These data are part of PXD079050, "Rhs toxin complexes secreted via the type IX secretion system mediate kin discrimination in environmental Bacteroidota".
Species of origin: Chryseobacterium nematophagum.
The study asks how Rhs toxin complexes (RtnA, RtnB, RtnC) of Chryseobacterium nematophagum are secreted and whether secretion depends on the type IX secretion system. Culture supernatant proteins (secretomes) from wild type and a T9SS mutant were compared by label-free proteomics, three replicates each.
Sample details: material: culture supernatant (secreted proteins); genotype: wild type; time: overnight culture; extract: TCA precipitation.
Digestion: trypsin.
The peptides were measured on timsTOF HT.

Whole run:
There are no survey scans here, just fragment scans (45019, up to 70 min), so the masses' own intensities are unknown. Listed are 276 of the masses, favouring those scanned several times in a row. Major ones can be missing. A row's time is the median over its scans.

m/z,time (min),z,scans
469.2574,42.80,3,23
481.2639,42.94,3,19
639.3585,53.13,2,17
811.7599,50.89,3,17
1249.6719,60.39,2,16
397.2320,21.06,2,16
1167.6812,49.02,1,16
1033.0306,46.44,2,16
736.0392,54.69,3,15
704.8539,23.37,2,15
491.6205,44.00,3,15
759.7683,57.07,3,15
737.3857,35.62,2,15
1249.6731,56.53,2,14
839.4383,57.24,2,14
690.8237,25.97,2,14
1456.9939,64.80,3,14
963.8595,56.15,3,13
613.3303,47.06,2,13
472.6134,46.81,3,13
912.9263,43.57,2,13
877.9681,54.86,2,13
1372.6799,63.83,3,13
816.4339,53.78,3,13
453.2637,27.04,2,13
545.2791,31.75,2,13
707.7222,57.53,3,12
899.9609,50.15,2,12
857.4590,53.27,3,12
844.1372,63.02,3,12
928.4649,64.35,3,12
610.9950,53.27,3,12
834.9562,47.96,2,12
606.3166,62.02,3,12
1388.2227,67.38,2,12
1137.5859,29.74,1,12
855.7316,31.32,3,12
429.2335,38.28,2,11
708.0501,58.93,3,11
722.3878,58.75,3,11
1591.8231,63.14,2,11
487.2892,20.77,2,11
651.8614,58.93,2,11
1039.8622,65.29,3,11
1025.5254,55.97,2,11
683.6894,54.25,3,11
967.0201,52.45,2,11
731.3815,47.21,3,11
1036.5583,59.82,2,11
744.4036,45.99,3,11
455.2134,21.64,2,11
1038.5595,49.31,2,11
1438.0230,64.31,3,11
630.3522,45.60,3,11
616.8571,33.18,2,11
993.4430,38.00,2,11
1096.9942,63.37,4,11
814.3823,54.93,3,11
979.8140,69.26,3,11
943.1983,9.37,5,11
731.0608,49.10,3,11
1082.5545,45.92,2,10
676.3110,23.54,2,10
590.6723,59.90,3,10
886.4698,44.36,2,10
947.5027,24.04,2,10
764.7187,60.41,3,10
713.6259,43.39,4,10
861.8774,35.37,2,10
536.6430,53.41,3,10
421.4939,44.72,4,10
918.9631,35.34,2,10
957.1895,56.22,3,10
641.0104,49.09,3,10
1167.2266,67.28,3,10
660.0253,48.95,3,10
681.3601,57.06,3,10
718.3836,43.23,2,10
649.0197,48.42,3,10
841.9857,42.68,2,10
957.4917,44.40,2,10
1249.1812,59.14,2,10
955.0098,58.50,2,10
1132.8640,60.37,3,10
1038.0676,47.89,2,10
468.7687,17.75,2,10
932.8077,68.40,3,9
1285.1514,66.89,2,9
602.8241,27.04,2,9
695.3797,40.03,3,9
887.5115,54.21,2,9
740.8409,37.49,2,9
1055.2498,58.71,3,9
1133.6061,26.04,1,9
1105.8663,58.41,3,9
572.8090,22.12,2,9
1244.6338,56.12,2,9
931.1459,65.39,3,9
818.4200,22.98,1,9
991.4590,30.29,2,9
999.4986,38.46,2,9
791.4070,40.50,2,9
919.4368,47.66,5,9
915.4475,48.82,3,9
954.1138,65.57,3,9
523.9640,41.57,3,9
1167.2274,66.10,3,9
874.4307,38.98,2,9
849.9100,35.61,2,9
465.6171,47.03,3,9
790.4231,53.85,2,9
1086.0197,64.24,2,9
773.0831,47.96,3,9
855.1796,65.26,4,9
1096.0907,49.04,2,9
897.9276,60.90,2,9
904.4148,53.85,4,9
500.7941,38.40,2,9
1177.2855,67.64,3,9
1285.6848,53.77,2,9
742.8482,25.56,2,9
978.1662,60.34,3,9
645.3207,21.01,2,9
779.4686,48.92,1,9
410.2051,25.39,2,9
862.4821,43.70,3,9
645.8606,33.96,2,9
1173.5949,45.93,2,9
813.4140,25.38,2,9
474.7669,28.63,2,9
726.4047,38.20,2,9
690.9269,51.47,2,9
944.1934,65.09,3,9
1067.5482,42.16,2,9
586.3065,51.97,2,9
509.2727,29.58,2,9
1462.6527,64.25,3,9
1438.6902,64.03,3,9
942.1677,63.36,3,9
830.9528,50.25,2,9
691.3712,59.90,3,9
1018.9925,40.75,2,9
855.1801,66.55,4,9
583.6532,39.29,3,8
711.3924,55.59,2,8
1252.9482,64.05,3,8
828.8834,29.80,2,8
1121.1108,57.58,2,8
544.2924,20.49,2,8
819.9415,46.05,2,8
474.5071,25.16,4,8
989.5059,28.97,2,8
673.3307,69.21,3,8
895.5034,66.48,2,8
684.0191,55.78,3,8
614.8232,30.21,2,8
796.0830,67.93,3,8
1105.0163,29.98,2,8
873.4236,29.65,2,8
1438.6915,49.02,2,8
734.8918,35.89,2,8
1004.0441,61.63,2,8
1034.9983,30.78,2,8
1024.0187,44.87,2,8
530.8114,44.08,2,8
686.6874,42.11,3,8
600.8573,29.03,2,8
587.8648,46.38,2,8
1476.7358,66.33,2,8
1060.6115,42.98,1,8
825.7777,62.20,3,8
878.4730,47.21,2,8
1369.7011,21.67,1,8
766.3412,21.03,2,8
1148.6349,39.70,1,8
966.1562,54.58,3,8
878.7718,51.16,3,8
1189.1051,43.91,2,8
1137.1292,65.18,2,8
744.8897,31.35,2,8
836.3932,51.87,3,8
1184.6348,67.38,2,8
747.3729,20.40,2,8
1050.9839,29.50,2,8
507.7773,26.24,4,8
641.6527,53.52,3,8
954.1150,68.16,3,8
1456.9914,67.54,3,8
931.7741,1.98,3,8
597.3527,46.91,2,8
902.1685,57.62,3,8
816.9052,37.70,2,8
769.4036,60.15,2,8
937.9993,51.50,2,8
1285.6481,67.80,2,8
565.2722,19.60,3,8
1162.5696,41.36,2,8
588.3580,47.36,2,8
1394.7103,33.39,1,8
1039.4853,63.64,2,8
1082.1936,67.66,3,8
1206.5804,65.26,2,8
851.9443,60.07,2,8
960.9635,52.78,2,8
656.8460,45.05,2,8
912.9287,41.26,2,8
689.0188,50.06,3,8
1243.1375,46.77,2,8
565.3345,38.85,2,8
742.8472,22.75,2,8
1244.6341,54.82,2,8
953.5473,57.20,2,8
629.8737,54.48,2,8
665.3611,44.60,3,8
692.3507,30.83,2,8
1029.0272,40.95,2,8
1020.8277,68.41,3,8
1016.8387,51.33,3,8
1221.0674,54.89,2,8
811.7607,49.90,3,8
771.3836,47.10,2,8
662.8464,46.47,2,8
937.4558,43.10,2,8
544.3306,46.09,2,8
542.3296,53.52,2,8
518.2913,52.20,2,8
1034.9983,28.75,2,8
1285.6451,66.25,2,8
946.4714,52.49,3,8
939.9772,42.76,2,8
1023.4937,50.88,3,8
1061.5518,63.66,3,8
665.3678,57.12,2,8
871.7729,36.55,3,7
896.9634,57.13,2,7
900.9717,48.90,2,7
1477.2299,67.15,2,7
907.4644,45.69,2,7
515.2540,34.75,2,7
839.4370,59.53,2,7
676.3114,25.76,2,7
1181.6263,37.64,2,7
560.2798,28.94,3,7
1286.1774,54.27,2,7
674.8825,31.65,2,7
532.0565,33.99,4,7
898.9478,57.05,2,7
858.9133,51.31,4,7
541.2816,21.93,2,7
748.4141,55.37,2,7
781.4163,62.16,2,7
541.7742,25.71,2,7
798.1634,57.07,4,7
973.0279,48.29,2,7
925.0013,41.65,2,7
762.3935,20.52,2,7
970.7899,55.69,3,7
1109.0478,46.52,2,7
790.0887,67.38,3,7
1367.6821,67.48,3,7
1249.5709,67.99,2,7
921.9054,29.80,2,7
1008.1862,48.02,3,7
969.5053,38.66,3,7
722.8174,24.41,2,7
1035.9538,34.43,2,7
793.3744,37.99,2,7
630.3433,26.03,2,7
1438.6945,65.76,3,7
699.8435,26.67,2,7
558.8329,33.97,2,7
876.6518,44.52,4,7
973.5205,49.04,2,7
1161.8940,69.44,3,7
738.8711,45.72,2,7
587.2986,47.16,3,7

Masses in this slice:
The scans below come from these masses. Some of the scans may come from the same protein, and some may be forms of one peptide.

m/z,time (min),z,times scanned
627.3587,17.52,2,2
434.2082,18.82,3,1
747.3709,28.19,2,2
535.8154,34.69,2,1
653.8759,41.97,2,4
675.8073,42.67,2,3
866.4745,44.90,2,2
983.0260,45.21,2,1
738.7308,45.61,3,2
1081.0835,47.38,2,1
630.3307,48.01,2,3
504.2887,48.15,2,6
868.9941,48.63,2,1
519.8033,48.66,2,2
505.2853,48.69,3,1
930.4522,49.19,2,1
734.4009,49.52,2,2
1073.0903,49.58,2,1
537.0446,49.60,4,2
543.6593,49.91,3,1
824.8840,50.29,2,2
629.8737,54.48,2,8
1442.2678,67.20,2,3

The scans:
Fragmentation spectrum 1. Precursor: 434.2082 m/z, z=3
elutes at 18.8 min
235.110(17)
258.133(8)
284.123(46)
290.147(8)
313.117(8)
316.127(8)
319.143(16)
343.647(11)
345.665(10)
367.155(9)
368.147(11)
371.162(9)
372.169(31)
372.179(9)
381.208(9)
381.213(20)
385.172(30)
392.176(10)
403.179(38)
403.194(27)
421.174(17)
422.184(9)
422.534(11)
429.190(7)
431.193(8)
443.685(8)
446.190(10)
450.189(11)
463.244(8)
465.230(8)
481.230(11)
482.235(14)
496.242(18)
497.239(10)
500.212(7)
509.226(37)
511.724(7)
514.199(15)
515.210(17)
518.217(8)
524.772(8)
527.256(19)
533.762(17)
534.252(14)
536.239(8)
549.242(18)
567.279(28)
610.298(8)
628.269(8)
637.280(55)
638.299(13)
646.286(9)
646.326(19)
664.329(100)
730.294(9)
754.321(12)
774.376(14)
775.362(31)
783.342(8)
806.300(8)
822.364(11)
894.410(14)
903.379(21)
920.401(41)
Top candidate: SFHHQPADFSK (very strong, 99%)
From: T9SS C-terminal target domain-containing protein (D1632_17430, A0A3M7L5T4)
Fragment annotation:
  381.213 y3
  496.242 y4
  567.279 y5
  664.329 y6
  465.230 y8++
  533.762 y9++
  235.110 b2
  372.169 b3
  509.226 b4
  637.280 b5
  319.143 b5++
  403.194 b7++
  920.401 b8
  646.326 y6-H2O
  774.376 y7-H2O
  775.362 y7-NH3
  903.379 b8-NH3
  481.230 a4
  284.123 PAD internal
  421.174 ADFS internal
  431.193 PADF internal

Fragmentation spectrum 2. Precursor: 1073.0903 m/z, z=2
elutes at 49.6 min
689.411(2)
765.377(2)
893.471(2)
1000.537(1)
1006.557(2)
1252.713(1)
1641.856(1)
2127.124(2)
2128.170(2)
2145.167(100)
Top candidate: VSDKTAYKIYSSIGQLIMK (strong, 90%)
From: T9SS C-terminal target domain-containing protein (D1632_17430, A0A3M7L5T4)
Fragment annotation:
  689.411 y6
  1252.713 y11
  765.377 b7
  893.471 b8
  1006.557 b9
  1641.856 b15
  2145.167 p

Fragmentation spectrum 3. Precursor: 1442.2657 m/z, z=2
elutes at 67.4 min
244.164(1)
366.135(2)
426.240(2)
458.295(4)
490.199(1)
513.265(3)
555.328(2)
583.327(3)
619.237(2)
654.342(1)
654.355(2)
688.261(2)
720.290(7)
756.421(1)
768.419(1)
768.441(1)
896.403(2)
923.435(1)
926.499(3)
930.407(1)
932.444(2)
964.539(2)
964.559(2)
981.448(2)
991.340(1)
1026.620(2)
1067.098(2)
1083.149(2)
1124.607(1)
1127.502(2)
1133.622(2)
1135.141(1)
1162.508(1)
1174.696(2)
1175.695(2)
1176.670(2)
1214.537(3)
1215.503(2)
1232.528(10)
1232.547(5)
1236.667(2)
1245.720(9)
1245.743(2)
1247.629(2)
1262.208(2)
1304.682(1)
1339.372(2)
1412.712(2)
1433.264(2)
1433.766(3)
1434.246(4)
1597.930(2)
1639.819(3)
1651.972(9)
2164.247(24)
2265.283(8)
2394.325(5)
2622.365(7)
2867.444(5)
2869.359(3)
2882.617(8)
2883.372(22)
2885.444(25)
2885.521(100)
Top candidate: TC[Carbamidomethyl]DIETPITNSPPVIAPLPVFYTIPK (strong, 90%)
From: T9SS C-terminal target domain-containing protein (D1632_17430, A0A3M7L5T4)
Fragment annotation:
  244.164 y2
  458.295 y4
  768.419 y6
  964.559 y8
  1174.696 y10
  1245.720 y11
  1651.972 y15
  2164.247 y20
  2265.283 y21
  2394.325 y22
  490.199 b4
  619.237 b5
  720.290 b6
  930.407 b8
  1232.547 b11
  1127.502 b10-H2O
  1214.537 b11-H2O
  1215.503 b11-NH3
  2622.365 b24-H2O
  1433.264 p-H2O++
  1433.766 p-NH3++
  513.265 PITNS internal
  1175.695 y10 13C

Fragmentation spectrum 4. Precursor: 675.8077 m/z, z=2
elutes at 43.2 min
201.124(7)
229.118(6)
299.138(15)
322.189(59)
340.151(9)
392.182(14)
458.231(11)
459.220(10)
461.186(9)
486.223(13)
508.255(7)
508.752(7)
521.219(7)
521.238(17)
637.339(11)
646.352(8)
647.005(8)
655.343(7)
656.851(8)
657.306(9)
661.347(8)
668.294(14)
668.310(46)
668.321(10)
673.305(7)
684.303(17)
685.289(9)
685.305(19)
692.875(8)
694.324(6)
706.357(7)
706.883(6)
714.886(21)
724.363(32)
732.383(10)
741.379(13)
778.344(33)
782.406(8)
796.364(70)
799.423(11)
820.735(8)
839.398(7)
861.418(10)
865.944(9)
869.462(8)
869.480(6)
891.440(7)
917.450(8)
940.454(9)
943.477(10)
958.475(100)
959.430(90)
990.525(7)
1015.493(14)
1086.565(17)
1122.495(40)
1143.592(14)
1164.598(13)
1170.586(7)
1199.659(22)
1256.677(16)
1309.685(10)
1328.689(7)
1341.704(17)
Top candidate: DLYYQFENMK (very strong, 99%)
From: T9SS C-terminal target domain-containing protein (D1632_17430, A0A3M7L5T4)
Fragment annotation:
  521.238 y4
  668.310 y5
  796.364 y6
  1122.495 y8
  229.118 b2
  392.182 b3
  959.430 b7
  778.344 y6-H2O
  201.124 a2

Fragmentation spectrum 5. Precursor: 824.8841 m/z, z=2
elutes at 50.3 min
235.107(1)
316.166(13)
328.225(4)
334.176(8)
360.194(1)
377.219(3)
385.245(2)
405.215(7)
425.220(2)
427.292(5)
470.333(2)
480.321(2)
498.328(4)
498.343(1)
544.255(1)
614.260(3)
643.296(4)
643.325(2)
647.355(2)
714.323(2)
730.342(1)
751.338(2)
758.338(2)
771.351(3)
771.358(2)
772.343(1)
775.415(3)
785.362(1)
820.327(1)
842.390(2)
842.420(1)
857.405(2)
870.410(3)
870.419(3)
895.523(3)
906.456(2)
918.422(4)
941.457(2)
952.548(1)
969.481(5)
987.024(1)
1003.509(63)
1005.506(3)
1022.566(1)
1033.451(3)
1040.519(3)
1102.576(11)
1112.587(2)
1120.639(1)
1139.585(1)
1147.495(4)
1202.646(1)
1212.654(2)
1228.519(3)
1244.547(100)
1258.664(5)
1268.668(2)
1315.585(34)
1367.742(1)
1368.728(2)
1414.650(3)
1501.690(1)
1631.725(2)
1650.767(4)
Top candidate: FSVAPNDFQSMMFK (very strong, 99%)
From: T9SS C-terminal target domain-containing protein (D1632_17430, A0A3M7L5T4)
Fragment annotation:
  425.220 y3
  643.296 y5
  771.351 y6
  918.422 y7
  1033.451 y8
  1147.495 y9
  1244.547 y10
  1315.585 y11
  1414.650 y12
  1501.690 y13
  751.338 y13++
  235.107 b2
  334.176 b3
  405.215 b4
  614.260 y10-NH3++
  316.166 b3-H2O
  377.219 a4
Further peaks fit a co-eluting peptide: TLIVAPQTAGC[Carbamidomethyl]VGVVPMQC[Carbamidomethyl]LQVK (3+, m/z 823.76): b3 328.225, b4 427.292, b5 498.328, y5 647.355, y6 775.415, b9 895.523, y7 906.456, b10 952.548, y8 1003.509, y9 1102.576, y11 1258.664, b13 1268.668, b14 1367.742

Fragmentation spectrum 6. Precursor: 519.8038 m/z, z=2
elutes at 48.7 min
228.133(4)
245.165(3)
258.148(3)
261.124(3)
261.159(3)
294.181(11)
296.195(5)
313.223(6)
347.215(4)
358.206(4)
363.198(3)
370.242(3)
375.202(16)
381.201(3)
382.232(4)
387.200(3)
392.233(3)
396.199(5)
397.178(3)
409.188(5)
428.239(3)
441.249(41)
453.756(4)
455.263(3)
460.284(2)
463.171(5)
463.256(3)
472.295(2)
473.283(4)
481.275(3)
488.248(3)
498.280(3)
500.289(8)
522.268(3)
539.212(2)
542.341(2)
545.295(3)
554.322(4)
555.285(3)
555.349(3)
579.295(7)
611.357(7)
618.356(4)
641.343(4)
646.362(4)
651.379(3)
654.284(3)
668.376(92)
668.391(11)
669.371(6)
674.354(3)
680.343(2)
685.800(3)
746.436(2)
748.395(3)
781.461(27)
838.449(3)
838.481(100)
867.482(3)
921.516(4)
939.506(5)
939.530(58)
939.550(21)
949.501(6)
Top candidate: VTGIGGIFFK (very strong, 99%)
From: VOC family protein (D1632_09610, A0A3M7LCT7)
Fragment annotation:
  294.181 y2
  441.249 y3
  611.357 y5
  668.376 y6
  781.461 y7
  838.481 y8
  939.530 y9
  258.148 b3
  921.516 y9-H2O
  228.133 GIG internal
  261.159 IF internal
  375.202 GGIF internal

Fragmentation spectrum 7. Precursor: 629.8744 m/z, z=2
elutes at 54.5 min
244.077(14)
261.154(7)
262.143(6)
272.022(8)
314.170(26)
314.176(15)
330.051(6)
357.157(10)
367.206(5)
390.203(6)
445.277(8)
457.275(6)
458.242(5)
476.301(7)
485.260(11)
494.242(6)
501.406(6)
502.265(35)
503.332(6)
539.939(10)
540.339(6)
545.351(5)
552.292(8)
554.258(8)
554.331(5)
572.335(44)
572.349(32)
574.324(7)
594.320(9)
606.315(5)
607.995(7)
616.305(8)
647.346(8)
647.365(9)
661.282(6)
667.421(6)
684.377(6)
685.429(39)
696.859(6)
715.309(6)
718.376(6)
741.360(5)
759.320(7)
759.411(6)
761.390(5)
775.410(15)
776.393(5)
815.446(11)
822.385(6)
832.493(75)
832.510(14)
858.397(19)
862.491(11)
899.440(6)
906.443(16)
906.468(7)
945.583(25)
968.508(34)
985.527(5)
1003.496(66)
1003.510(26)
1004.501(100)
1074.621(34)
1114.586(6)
Top candidate: AIEIFLPTLGGK (very strong, 99%)
From: T9SS C-terminal target domain-containing protein (D1632_17430, A0A3M7L5T4)
Fragment annotation:
  261.154 y3
  572.335 y6
  685.429 y7
  832.493 y8
  945.583 y9
  1074.621 y10
  314.170 b3
  574.324 b5
  457.275 y5-H2O
  554.331 y6-H2O
  667.421 y7-H2O
  390.203 EIF internal

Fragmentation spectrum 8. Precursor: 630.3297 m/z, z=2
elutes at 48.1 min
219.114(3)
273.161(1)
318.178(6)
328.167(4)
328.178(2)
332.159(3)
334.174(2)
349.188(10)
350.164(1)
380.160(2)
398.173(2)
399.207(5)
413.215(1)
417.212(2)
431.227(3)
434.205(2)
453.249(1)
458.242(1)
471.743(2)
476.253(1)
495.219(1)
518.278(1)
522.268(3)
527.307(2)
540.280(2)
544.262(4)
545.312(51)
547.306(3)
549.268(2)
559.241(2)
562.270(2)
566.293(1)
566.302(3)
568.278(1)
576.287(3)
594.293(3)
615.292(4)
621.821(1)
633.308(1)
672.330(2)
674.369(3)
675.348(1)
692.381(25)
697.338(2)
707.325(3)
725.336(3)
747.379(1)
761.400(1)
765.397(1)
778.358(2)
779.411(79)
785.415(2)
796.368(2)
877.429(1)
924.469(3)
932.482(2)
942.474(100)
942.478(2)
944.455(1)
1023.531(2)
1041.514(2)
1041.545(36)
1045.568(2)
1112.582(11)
Top candidate: FAVYSFPVMAK (very strong, 99%)
From: T9SS C-terminal target domain-containing protein (D1632_17430, A0A3M7L5T4)
Fragment annotation:
  349.188 y3
  545.312 y5
  273.161 y5++
  692.381 y6
  779.411 y7
  942.474 y8
  471.743 y8++
  1041.545 y9
  1112.582 y10
  219.114 b2
  318.178 b3
  568.278 b5
  332.159 y3-NH3
  431.227 y4-NH3
  675.348 y6-NH3
  761.400 y7-H2O
  924.469 y8-H2O
  1023.531 y9-H2O
  697.338 b6-H2O
  540.280 a5
  621.821 p-NH3++
  328.167 PVM internal
  334.174 AVY internal
  380.160 YSF-H2O internal
  398.173 YSF internal
  399.207 PVMA internal

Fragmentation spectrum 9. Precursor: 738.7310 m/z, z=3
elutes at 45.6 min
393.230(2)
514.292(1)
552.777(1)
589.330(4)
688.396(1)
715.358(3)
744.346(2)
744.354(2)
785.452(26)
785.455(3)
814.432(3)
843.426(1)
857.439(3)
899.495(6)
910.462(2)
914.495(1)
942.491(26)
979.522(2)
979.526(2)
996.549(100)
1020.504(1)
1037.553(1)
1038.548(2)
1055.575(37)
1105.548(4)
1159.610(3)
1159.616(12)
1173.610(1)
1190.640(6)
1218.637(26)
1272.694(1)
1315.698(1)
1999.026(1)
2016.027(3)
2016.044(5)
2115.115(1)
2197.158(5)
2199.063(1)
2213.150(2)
Top candidate: VVGSKDEVQLYPNPVSDVLR (very strong, 99%)
From: T9SS C-terminal target domain-containing protein (D1632_17430, A0A3M7L5T4)
Fragment annotation:
  589.330 y5
  688.396 y6
  785.452 y7
  393.230 y7++
  899.495 y8
  996.549 y9
  1159.610 y10
  1272.694 y11
  2016.044 y18
  2115.115 y19
  715.358 b7
  814.432 b8
  942.491 b9
  1055.575 b10
  1218.637 b11
  1315.698 b12
  979.522 y9-NH3
  1999.026 y18-NH3
  1038.548 b10-NH3
  914.495 a9
  1190.640 a11

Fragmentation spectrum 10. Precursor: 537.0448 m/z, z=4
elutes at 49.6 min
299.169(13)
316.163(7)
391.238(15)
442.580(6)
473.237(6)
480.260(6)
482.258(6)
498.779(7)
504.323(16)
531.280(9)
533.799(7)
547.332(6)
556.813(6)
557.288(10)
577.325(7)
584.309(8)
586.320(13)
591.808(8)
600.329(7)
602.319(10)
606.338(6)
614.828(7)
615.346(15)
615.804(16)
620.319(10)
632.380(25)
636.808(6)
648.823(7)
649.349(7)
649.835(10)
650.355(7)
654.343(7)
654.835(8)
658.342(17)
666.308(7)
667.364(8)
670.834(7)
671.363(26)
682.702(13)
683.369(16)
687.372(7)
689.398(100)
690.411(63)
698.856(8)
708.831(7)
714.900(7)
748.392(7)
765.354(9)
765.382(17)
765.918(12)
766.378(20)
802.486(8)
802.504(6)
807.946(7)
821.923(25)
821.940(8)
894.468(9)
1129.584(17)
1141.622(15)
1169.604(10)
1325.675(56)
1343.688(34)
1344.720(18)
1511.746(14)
Top candidate: VSDKTAYKIYSSIGQLIMK (very strong, 99%)
From: T9SS C-terminal target domain-containing protein (D1632_17430, A0A3M7L5T4)
Fragment annotation:
  391.238 y3
  504.323 y4
  632.380 y5
  689.398 y6
  802.486 y7
  807.946 y14++
  615.346 y16+++
  682.702 y18+++
  531.280 b5
  602.319 b6
  765.382 b7
  1169.604 b10
  1343.688 b12
  480.260 y9-NH3++
  584.309 b6-H2O
  620.319 b11-NH3++
  1325.675 b12-H2O
  748.392 b14-H2O++
  1141.622 a10
  299.169 IGQ internal

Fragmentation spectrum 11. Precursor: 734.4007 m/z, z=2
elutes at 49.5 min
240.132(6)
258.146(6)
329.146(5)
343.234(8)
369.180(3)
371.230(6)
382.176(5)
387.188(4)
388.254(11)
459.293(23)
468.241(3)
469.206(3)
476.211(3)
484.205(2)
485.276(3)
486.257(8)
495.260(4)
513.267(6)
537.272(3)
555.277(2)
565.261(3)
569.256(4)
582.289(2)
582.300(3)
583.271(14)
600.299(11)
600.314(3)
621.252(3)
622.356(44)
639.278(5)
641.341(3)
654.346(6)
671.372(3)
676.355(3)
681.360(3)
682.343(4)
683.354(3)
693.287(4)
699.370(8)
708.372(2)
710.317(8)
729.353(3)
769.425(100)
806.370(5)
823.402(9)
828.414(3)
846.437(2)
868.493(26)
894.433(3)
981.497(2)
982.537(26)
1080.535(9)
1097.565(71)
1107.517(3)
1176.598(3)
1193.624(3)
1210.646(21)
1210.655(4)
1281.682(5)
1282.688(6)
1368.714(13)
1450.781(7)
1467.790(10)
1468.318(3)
Top candidate: VSAIDNVFYAIQK (very strong, 99%)
From: T9SS C-terminal target domain-containing protein (D1632_17430, A0A3M7L5T4)
Fragment annotation:
  388.254 y3
  459.293 y4
  622.356 y5
  769.425 y6
  868.493 y7
  982.537 y8
  1097.565 y9
  1210.646 y10
  1281.682 y11
  641.341 y11++
  1368.714 y12
  258.146 b3
  371.230 b4
  486.257 b5
  600.299 b6
  699.370 b7
  846.437 b8
  1080.535 b10
  1193.624 b11
  676.355 y12-NH3++
  240.132 b3-H2O
  468.241 b5-H2O
  582.289 b6-H2O
  583.271 b6-NH3
  681.360 b7-H2O
  682.343 b7-NH3
  1176.598 b11-NH3
  343.234 a4
  671.372 a7
  1467.790 p
  329.146 DNV internal
  382.176 FYA internal
  387.188 SAID internal
  476.211 DNVF internal
  495.260 FYAI internal
  1282.688 y11 13C

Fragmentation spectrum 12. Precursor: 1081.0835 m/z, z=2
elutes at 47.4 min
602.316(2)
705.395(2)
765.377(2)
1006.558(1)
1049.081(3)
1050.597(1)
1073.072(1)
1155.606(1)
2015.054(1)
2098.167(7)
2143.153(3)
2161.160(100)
Compared with scan 2, this peptide measures about 15.99 Da heavier. The peaks in common include that scan's b7 and b9. Moved by the same mass: scan 2's y6 to 705.395.
Top candidate: VSDKTAYKIYSSIGQLIM[Oxidation]K (strong, 90%)
From: T9SS C-terminal target domain-containing protein (D1632_17430, A0A3M7L5T4)
Fragment annotation:
  705.395 y6
  1155.606 y10
  602.316 b6
  765.377 b7
  1006.558 b9
  2015.054 b18
  1049.081 p-CH4SO++
  2161.160 p

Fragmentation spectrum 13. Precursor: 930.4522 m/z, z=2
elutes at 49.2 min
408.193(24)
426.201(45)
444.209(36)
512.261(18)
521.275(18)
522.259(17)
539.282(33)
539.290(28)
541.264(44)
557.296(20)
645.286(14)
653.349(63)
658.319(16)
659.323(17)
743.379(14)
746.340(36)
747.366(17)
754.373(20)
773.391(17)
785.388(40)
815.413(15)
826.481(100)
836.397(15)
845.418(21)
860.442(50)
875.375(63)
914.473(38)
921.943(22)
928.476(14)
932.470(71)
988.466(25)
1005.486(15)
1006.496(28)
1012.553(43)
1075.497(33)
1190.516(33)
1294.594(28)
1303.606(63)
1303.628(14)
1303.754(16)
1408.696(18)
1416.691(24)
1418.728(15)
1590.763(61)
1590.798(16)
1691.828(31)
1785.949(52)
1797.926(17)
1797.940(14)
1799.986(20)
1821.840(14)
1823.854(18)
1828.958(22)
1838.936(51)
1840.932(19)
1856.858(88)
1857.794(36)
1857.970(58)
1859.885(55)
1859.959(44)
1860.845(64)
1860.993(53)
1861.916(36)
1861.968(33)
Top candidate: ENVTILDSIETYDYGK (very strong, 99%)
From: VOC family protein (D1632_09610, A0A3M7LCT7)
Fragment annotation:
  645.286 y5
  746.340 y6
  875.375 y7
  988.466 y8
  1075.497 y9
  1190.516 y10
  1303.606 y11
  1416.691 y12
  444.209 b4
  557.296 b5
  426.201 b4-H2O
  539.282 b5-H2O
  653.349 b6-NH3
  921.943 p-NH3++
  1859.885 p

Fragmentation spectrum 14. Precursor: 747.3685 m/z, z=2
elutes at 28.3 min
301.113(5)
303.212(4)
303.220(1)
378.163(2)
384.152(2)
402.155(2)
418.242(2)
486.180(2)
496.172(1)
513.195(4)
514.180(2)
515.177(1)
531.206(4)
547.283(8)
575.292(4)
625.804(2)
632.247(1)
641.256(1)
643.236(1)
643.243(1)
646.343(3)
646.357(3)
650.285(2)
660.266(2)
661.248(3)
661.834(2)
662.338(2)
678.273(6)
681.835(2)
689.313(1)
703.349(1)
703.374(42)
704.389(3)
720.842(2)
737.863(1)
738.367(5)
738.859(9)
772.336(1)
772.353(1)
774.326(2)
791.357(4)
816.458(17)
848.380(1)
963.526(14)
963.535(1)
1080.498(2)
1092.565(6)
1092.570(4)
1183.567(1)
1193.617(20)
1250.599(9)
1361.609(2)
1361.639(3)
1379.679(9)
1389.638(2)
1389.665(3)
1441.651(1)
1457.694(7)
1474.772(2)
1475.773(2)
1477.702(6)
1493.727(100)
Top candidate: NGETEFIGVEDKR (very strong, 99%)
From: T9SS C-terminal target domain-containing protein (D1632_17430, A0A3M7L5T4)
Fragment annotation:
  303.212 y2
  418.242 y3
  547.283 y4
  646.357 y5
  703.374 y6
  816.458 y7
  963.526 y8
  1092.570 y9
  1193.617 y10
  661.834 y11++
  1379.679 y12
  301.113 b3
  531.206 b5
  678.273 b6
  791.357 b7
  848.380 b8
  681.835 y12-NH3++
  384.152 b4-H2O
  513.195 b5-H2O
  514.180 b5-NH3
  660.266 b6-H2O
  661.248 b6-NH3
  774.326 b7-NH3
  738.367 p-H2O++
  738.859 p-NH3++
  1493.727 p
  378.163 TEF internal
  662.338 y11++ 13C

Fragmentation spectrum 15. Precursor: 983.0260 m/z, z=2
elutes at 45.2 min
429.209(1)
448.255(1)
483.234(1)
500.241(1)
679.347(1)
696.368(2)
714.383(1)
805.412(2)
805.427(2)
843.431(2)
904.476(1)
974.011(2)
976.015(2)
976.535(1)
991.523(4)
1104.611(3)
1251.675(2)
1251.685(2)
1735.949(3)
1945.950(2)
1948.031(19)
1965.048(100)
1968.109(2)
Top candidate: QTQAATLFISVKNDGPFK (very strong, 99%)
From: T9SS C-terminal target domain-containing protein (D1632_17430, A0A3M7L5T4)
Fragment annotation:
  448.255 y4
  805.427 y7
  904.476 y8
  991.523 y9
  1104.611 y10
  1251.675 y11
  1735.949 y16
  429.209 b4
  500.241 b5
  714.383 b7
  696.368 b7-H2O
  843.431 b8-H2O
  974.011 p-H2O++
  1965.048 p

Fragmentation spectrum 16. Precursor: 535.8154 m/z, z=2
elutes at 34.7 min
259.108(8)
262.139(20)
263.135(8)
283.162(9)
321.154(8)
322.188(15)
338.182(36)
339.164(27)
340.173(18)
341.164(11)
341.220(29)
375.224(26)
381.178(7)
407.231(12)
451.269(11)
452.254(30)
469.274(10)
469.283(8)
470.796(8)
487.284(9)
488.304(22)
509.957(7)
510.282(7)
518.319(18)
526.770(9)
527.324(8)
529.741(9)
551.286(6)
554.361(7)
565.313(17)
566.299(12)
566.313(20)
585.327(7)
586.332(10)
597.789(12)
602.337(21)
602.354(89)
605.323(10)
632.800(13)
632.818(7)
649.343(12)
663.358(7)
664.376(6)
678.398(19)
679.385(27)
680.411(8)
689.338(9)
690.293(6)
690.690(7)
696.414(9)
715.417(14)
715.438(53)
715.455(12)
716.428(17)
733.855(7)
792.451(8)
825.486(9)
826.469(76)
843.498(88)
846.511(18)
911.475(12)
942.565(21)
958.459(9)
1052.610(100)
Top candidate: QVQINLIDK (very strong, 99%)
From: T9SS C-terminal target domain-containing protein (D1632_17430, A0A3M7L5T4)
Fragment annotation:
  262.139 y2
  375.224 y3
  488.304 y4
  602.354 y5
  715.438 y6
  843.498 y7
  942.565 y8
  469.274 b4
  696.414 b6
  585.327 y5-NH3
  825.486 y7-H2O
  826.469 y7-NH3
  338.182 b3-H2O
  339.164 b3-NH3
  451.269 b4-H2O
  452.254 b4-NH3
  565.313 b5-H2O
  566.299 b5-NH3
  678.398 b6-H2O
  679.385 b6-NH3
  792.451 b7-NH3
  341.220 VQI internal

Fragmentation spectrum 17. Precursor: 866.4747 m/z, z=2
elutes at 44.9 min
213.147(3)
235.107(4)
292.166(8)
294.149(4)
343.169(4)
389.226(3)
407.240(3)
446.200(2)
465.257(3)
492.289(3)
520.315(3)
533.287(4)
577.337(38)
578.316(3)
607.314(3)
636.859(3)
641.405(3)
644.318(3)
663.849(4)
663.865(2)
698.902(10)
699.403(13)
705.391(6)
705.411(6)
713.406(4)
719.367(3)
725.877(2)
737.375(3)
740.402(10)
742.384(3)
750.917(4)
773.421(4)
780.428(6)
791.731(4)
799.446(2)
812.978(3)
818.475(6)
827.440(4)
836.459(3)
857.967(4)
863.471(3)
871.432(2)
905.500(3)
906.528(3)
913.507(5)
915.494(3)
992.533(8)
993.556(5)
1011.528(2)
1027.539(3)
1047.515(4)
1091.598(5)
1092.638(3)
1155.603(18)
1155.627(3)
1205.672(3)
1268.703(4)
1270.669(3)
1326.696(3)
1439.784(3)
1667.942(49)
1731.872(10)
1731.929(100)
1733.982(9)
Compared with scan 12, the neutral mass is about 429.22 Da lighter. Recurring here: that scan's y6 and y10. Moved by the same mass: that scan's b9 to 577.337 (b5 here).
Top candidate: TAYKIYSSIGQLIM[Oxidation]K (very strong, 99%)
From: T9SS C-terminal target domain-containing protein (D1632_17430, A0A3M7L5T4)
Fragment annotation:
  294.149 y2
  407.240 y3
  520.315 y4
  705.391 y6
  818.475 y7
  905.500 y8
  992.533 y9
  1155.603 y10
  578.316 y10++
  1268.703 y11
  698.902 y12++
  780.428 y13++
  577.337 b5
  740.402 b6
  827.440 b7
  1027.539 b9
  857.967 p-NH3++
  1731.929 p
  699.403 y12++ 13C

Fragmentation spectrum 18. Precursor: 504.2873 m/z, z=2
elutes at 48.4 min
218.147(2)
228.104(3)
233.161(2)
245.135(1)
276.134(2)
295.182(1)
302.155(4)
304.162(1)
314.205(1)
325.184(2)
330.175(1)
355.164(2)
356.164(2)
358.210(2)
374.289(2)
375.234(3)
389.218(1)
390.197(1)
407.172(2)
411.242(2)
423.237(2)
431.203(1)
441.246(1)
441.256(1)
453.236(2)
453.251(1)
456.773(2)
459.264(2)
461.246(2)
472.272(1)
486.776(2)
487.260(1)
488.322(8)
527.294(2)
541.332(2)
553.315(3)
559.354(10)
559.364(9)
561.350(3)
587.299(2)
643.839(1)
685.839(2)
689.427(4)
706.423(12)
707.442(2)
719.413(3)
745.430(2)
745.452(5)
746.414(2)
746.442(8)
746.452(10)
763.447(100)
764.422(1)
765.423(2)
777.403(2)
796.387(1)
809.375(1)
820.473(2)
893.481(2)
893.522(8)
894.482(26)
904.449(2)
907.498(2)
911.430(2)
Top candidate: LMGFALTVR (very strong, 99%)
From: T9SS C-terminal target domain-containing protein (D1632_17430, A0A3M7L5T4)
Fragment annotation:
  375.234 y3
  488.322 y4
  559.354 y5
  706.423 y6
  763.447 y7
  894.482 y8
  245.135 b2
  302.155 b3
  358.210 y3-NH3
  745.430 y7-H2O
  746.414 y7-NH3
  431.203 b4-H2O
  276.134 GFA internal
  314.205 LTV internal
  389.218 GFAL internal
  407.172 MGFA internal

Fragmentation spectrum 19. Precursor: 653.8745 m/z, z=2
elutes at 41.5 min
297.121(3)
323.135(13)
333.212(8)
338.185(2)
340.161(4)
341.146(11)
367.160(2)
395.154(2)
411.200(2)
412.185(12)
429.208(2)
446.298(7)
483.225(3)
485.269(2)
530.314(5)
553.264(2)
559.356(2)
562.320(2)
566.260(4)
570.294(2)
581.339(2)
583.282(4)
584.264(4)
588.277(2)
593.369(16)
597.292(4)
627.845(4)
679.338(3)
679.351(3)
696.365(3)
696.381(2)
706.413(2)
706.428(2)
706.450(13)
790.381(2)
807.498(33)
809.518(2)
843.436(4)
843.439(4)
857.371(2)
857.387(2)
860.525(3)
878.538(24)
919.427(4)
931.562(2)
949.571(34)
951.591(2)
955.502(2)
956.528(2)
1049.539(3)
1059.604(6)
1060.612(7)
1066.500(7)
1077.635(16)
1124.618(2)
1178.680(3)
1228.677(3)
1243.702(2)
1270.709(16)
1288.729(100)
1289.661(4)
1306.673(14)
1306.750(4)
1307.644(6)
Relative to scan 15, the neutral mass is about 658.30 Da lighter. Recurring here: scan 15's b4. Moved by the same mass: scan 15's y9 to 333.212 (y3 here), y10 to 446.298 (y4 here), y11 to 593.369 (y5 here), y16 to 1077.635 (y10 here).
Top candidate: QTQAATLFISVK (very strong, 99%)
From: T9SS C-terminal target domain-containing protein (D1632_17430, A0A3M7L5T4)
Fragment annotation:
  333.212 y3
  446.298 y4
  593.369 y5
  706.450 y6
  807.498 y7
  878.538 y8
  949.571 y9
  1077.635 y10
  1178.680 y11
  429.208 b4
  860.525 y8-H2O
  931.562 y9-H2O
  1060.612 y10-NH3
  530.314 y10-H2O++
  581.339 y11-NH3++
  340.161 b3-H2O
  341.146 b3-NH3
  411.200 b4-H2O
  412.185 b4-NH3
  483.225 b5-NH3
  583.282 b6-H2O
  584.264 b6-NH3
  696.365 b7-H2O
  843.436 b8-H2O
  956.528 b9-H2O

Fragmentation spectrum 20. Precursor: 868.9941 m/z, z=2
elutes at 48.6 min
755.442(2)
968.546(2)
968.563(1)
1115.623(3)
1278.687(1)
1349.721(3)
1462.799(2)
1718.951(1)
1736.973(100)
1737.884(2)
Relative to scan 11, the neutral mass is about 269.19 Da heavier. Moved by the same mass: that scan's b5 to 755.442 (b7 here), b7 to 968.546 (b9 here), b8 to 1115.623 (b10 here), b10 to 1349.721 (b12 here), b11 to 1462.799 (b13 here).
Top candidate: LRVSAIDNVFYAIQK (strong, 90%)
From: T9SS C-terminal target domain-containing protein (D1632_17430, A0A3M7L5T4)
Fragment annotation:
  755.442 b7
  968.546 b9
  1115.623 b10
  1278.687 b11
  1349.721 b12
  1462.799 b13
  1736.973 p

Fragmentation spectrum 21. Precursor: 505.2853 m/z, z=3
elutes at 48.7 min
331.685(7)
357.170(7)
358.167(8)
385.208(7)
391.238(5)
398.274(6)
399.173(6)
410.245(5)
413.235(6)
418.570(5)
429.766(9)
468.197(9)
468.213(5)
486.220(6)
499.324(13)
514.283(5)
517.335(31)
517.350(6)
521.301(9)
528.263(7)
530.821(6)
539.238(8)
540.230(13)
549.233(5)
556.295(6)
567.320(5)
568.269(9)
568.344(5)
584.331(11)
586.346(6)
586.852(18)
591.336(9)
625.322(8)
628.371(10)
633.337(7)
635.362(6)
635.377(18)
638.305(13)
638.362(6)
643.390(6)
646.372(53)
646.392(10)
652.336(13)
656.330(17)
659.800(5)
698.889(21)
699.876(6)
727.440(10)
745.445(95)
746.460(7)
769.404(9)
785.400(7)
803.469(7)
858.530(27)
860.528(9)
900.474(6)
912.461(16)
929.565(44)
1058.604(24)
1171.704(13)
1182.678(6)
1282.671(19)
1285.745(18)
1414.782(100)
Top candidate: VENLEALVEELKK (very strong, 99%)
From: VOC family protein (D1632_09610, A0A3M7LCT7)
Fragment annotation:
  517.335 y4
  646.372 y5
  745.445 y6
  858.530 y7
  429.766 y7++
  929.565 y8
  1058.604 y9
  1171.704 y10
  586.346 y10++
  391.238 y10+++
  1285.745 y11
  1414.782 y12
  656.330 b6
  769.404 b7
  499.324 y4-H2O
  628.371 y5-H2O
  727.440 y6-H2O
  521.301 y9-NH3++
  698.889 y12-H2O++
  568.269 b5-NH3
  638.305 b6-H2O
  486.220 ENLE internal

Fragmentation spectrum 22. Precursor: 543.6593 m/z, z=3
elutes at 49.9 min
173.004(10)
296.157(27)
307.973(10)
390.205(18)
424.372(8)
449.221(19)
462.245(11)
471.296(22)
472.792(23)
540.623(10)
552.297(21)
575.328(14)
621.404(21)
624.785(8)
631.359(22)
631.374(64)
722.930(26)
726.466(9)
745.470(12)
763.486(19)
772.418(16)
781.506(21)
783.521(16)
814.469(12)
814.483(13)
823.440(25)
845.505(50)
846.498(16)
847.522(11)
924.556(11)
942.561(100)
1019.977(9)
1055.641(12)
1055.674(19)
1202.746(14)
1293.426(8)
Relative to scan 7, this peptide measures about 370.22 Da heavier. Shifted by that mass: scan 7's y3 to 631.374 (y6 here), y6 to 942.561 (y9 here), y7 to 1055.641 (y10 here).
Top candidate: AIEIFLPTLGGKLEK (strong, 90%)
From: T9SS C-terminal target domain-containing protein (D1632_17430, A0A3M7L5T4)
Fragment annotation:
  631.374 y6
  845.505 y8
  942.561 y9
  1055.641 y10
  924.556 y9-H2O
  296.157 b3-H2O
  471.296 IFLP internal

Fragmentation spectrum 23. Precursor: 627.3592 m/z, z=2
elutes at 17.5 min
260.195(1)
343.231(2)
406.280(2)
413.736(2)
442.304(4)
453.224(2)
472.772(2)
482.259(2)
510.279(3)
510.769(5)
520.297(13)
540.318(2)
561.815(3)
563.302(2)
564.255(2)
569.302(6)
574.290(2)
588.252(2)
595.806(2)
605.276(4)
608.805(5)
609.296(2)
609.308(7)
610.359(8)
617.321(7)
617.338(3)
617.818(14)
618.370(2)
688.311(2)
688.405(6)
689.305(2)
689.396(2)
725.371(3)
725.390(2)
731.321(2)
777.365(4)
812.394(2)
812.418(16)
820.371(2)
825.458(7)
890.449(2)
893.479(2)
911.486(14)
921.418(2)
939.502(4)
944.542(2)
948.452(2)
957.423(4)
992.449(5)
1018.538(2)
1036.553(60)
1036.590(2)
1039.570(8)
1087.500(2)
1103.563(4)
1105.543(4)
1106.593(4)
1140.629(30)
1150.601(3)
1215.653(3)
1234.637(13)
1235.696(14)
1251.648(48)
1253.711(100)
Top candidate: ITKVSDKTAYK (very strong, 99%)
From: T9SS C-terminal target domain-containing protein (D1632_17430, A0A3M7L5T4)
Fragment annotation:
  482.259 y4
  610.359 y5
  725.390 y6
  812.418 y7
  911.486 y8
  1039.570 y9
  520.297 y9++
  1140.629 y10
  343.231 b3
  442.304 b4
  944.542 b9
  472.772 b9++
  893.479 y8-H2O
  561.815 y10-H2O++
  1253.711 p

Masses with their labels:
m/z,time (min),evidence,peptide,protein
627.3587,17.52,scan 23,ITKVSDKTAYK,T9SS C-terminal target domain-containing protein (A0A3M7L5T4)
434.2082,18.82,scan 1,SFHHQPADFSK,T9SS C-terminal target domain-containing protein (A0A3M7L5T4)
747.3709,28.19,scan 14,NGETEFIGVEDKR,T9SS C-terminal target domain-containing protein (A0A3M7L5T4)
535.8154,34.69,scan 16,QVQINLIDK,T9SS C-terminal target domain-containing protein (A0A3M7L5T4)
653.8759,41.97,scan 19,QTQAATLFISVK,T9SS C-terminal target domain-containing protein (A0A3M7L5T4)
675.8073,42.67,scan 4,DLYYQFENMK,T9SS C-terminal target domain-containing protein (A0A3M7L5T4)
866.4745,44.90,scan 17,TAYKIYSSIGQLIM[Oxidation]K,T9SS C-terminal target domain-containing protein (A0A3M7L5T4)
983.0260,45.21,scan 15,QTQAATLFISVKNDGPFK,T9SS C-terminal target domain-containing protein (A0A3M7L5T4)
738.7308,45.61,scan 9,VVGSKDEVQLYPNPVSDVLR,T9SS C-terminal target domain-containing protein (A0A3M7L5T4)
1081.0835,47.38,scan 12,VSDKTAYKIYSSIGQLIM[Oxidation]K,T9SS C-terminal target domain-containing protein (A0A3M7L5T4)
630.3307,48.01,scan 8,FAVYSFPVMAK,T9SS C-terminal target domain-containing protein (A0A3M7L5T4)
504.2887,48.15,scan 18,LMGFALTVR,T9SS C-terminal target domain-containing protein (A0A3M7L5T4)
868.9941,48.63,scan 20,LRVSAIDNVFYAIQK,T9SS C-terminal target domain-containing protein (A0A3M7L5T4)
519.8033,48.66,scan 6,VTGIGGIFFK,VOC family protein (A0A3M7LCT7)
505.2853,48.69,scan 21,VENLEALVEELKK,VOC family protein (A0A3M7LCT7)
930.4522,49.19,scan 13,ENVTILDSIETYDYGK,VOC family protein (A0A3M7LCT7)
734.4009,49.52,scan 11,VSAIDNVFYAIQK,T9SS C-terminal target domain-containing protein (A0A3M7L5T4)
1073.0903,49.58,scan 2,VSDKTAYKIYSSIGQLIMK,T9SS C-terminal target domain-containing protein (A0A3M7L5T4)
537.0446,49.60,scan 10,VSDKTAYKIYSSIGQLIMK,T9SS C-terminal target domain-containing protein (A0A3M7L5T4)
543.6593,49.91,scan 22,AIEIFLPTLGGKLEK,T9SS C-terminal target domain-containing protein (A0A3M7L5T4)
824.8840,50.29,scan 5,FSVAPNDFQSMMFK,T9SS C-terminal target domain-containing protein (A0A3M7L5T4)
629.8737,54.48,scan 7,AIEIFLPTLGGK,T9SS C-terminal target domain-containing protein (A0A3M7L5T4)
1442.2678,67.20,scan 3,TC[Carbamidomethyl]DIETPITNSPPVIAPLPVFYTIPK,T9SS C-terminal target domain-containing protein (A0A3M7L5T4)

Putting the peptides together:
- Scans 1, 2, 3, 4, 5, 7, 8, 9, 10, 11, 12, 14, 15, 16, 17, 18, 19, 20, 22 and 23: 18 peptides of T9SS C-terminal target domain-containing protein (D1632_17430, A0A3M7L5T4). These scans cover residues 63-88, 113-139, 178-188, 386-430, 514-522, 532-549, 620-634 and 890-931 of its 968 residues.
- Scans 6, 13 and 21: 3 peptides of VOC family protein (D1632_09610, A0A3M7LCT7). These scans cover residues 4-13 and 78-106 of its 126 residues.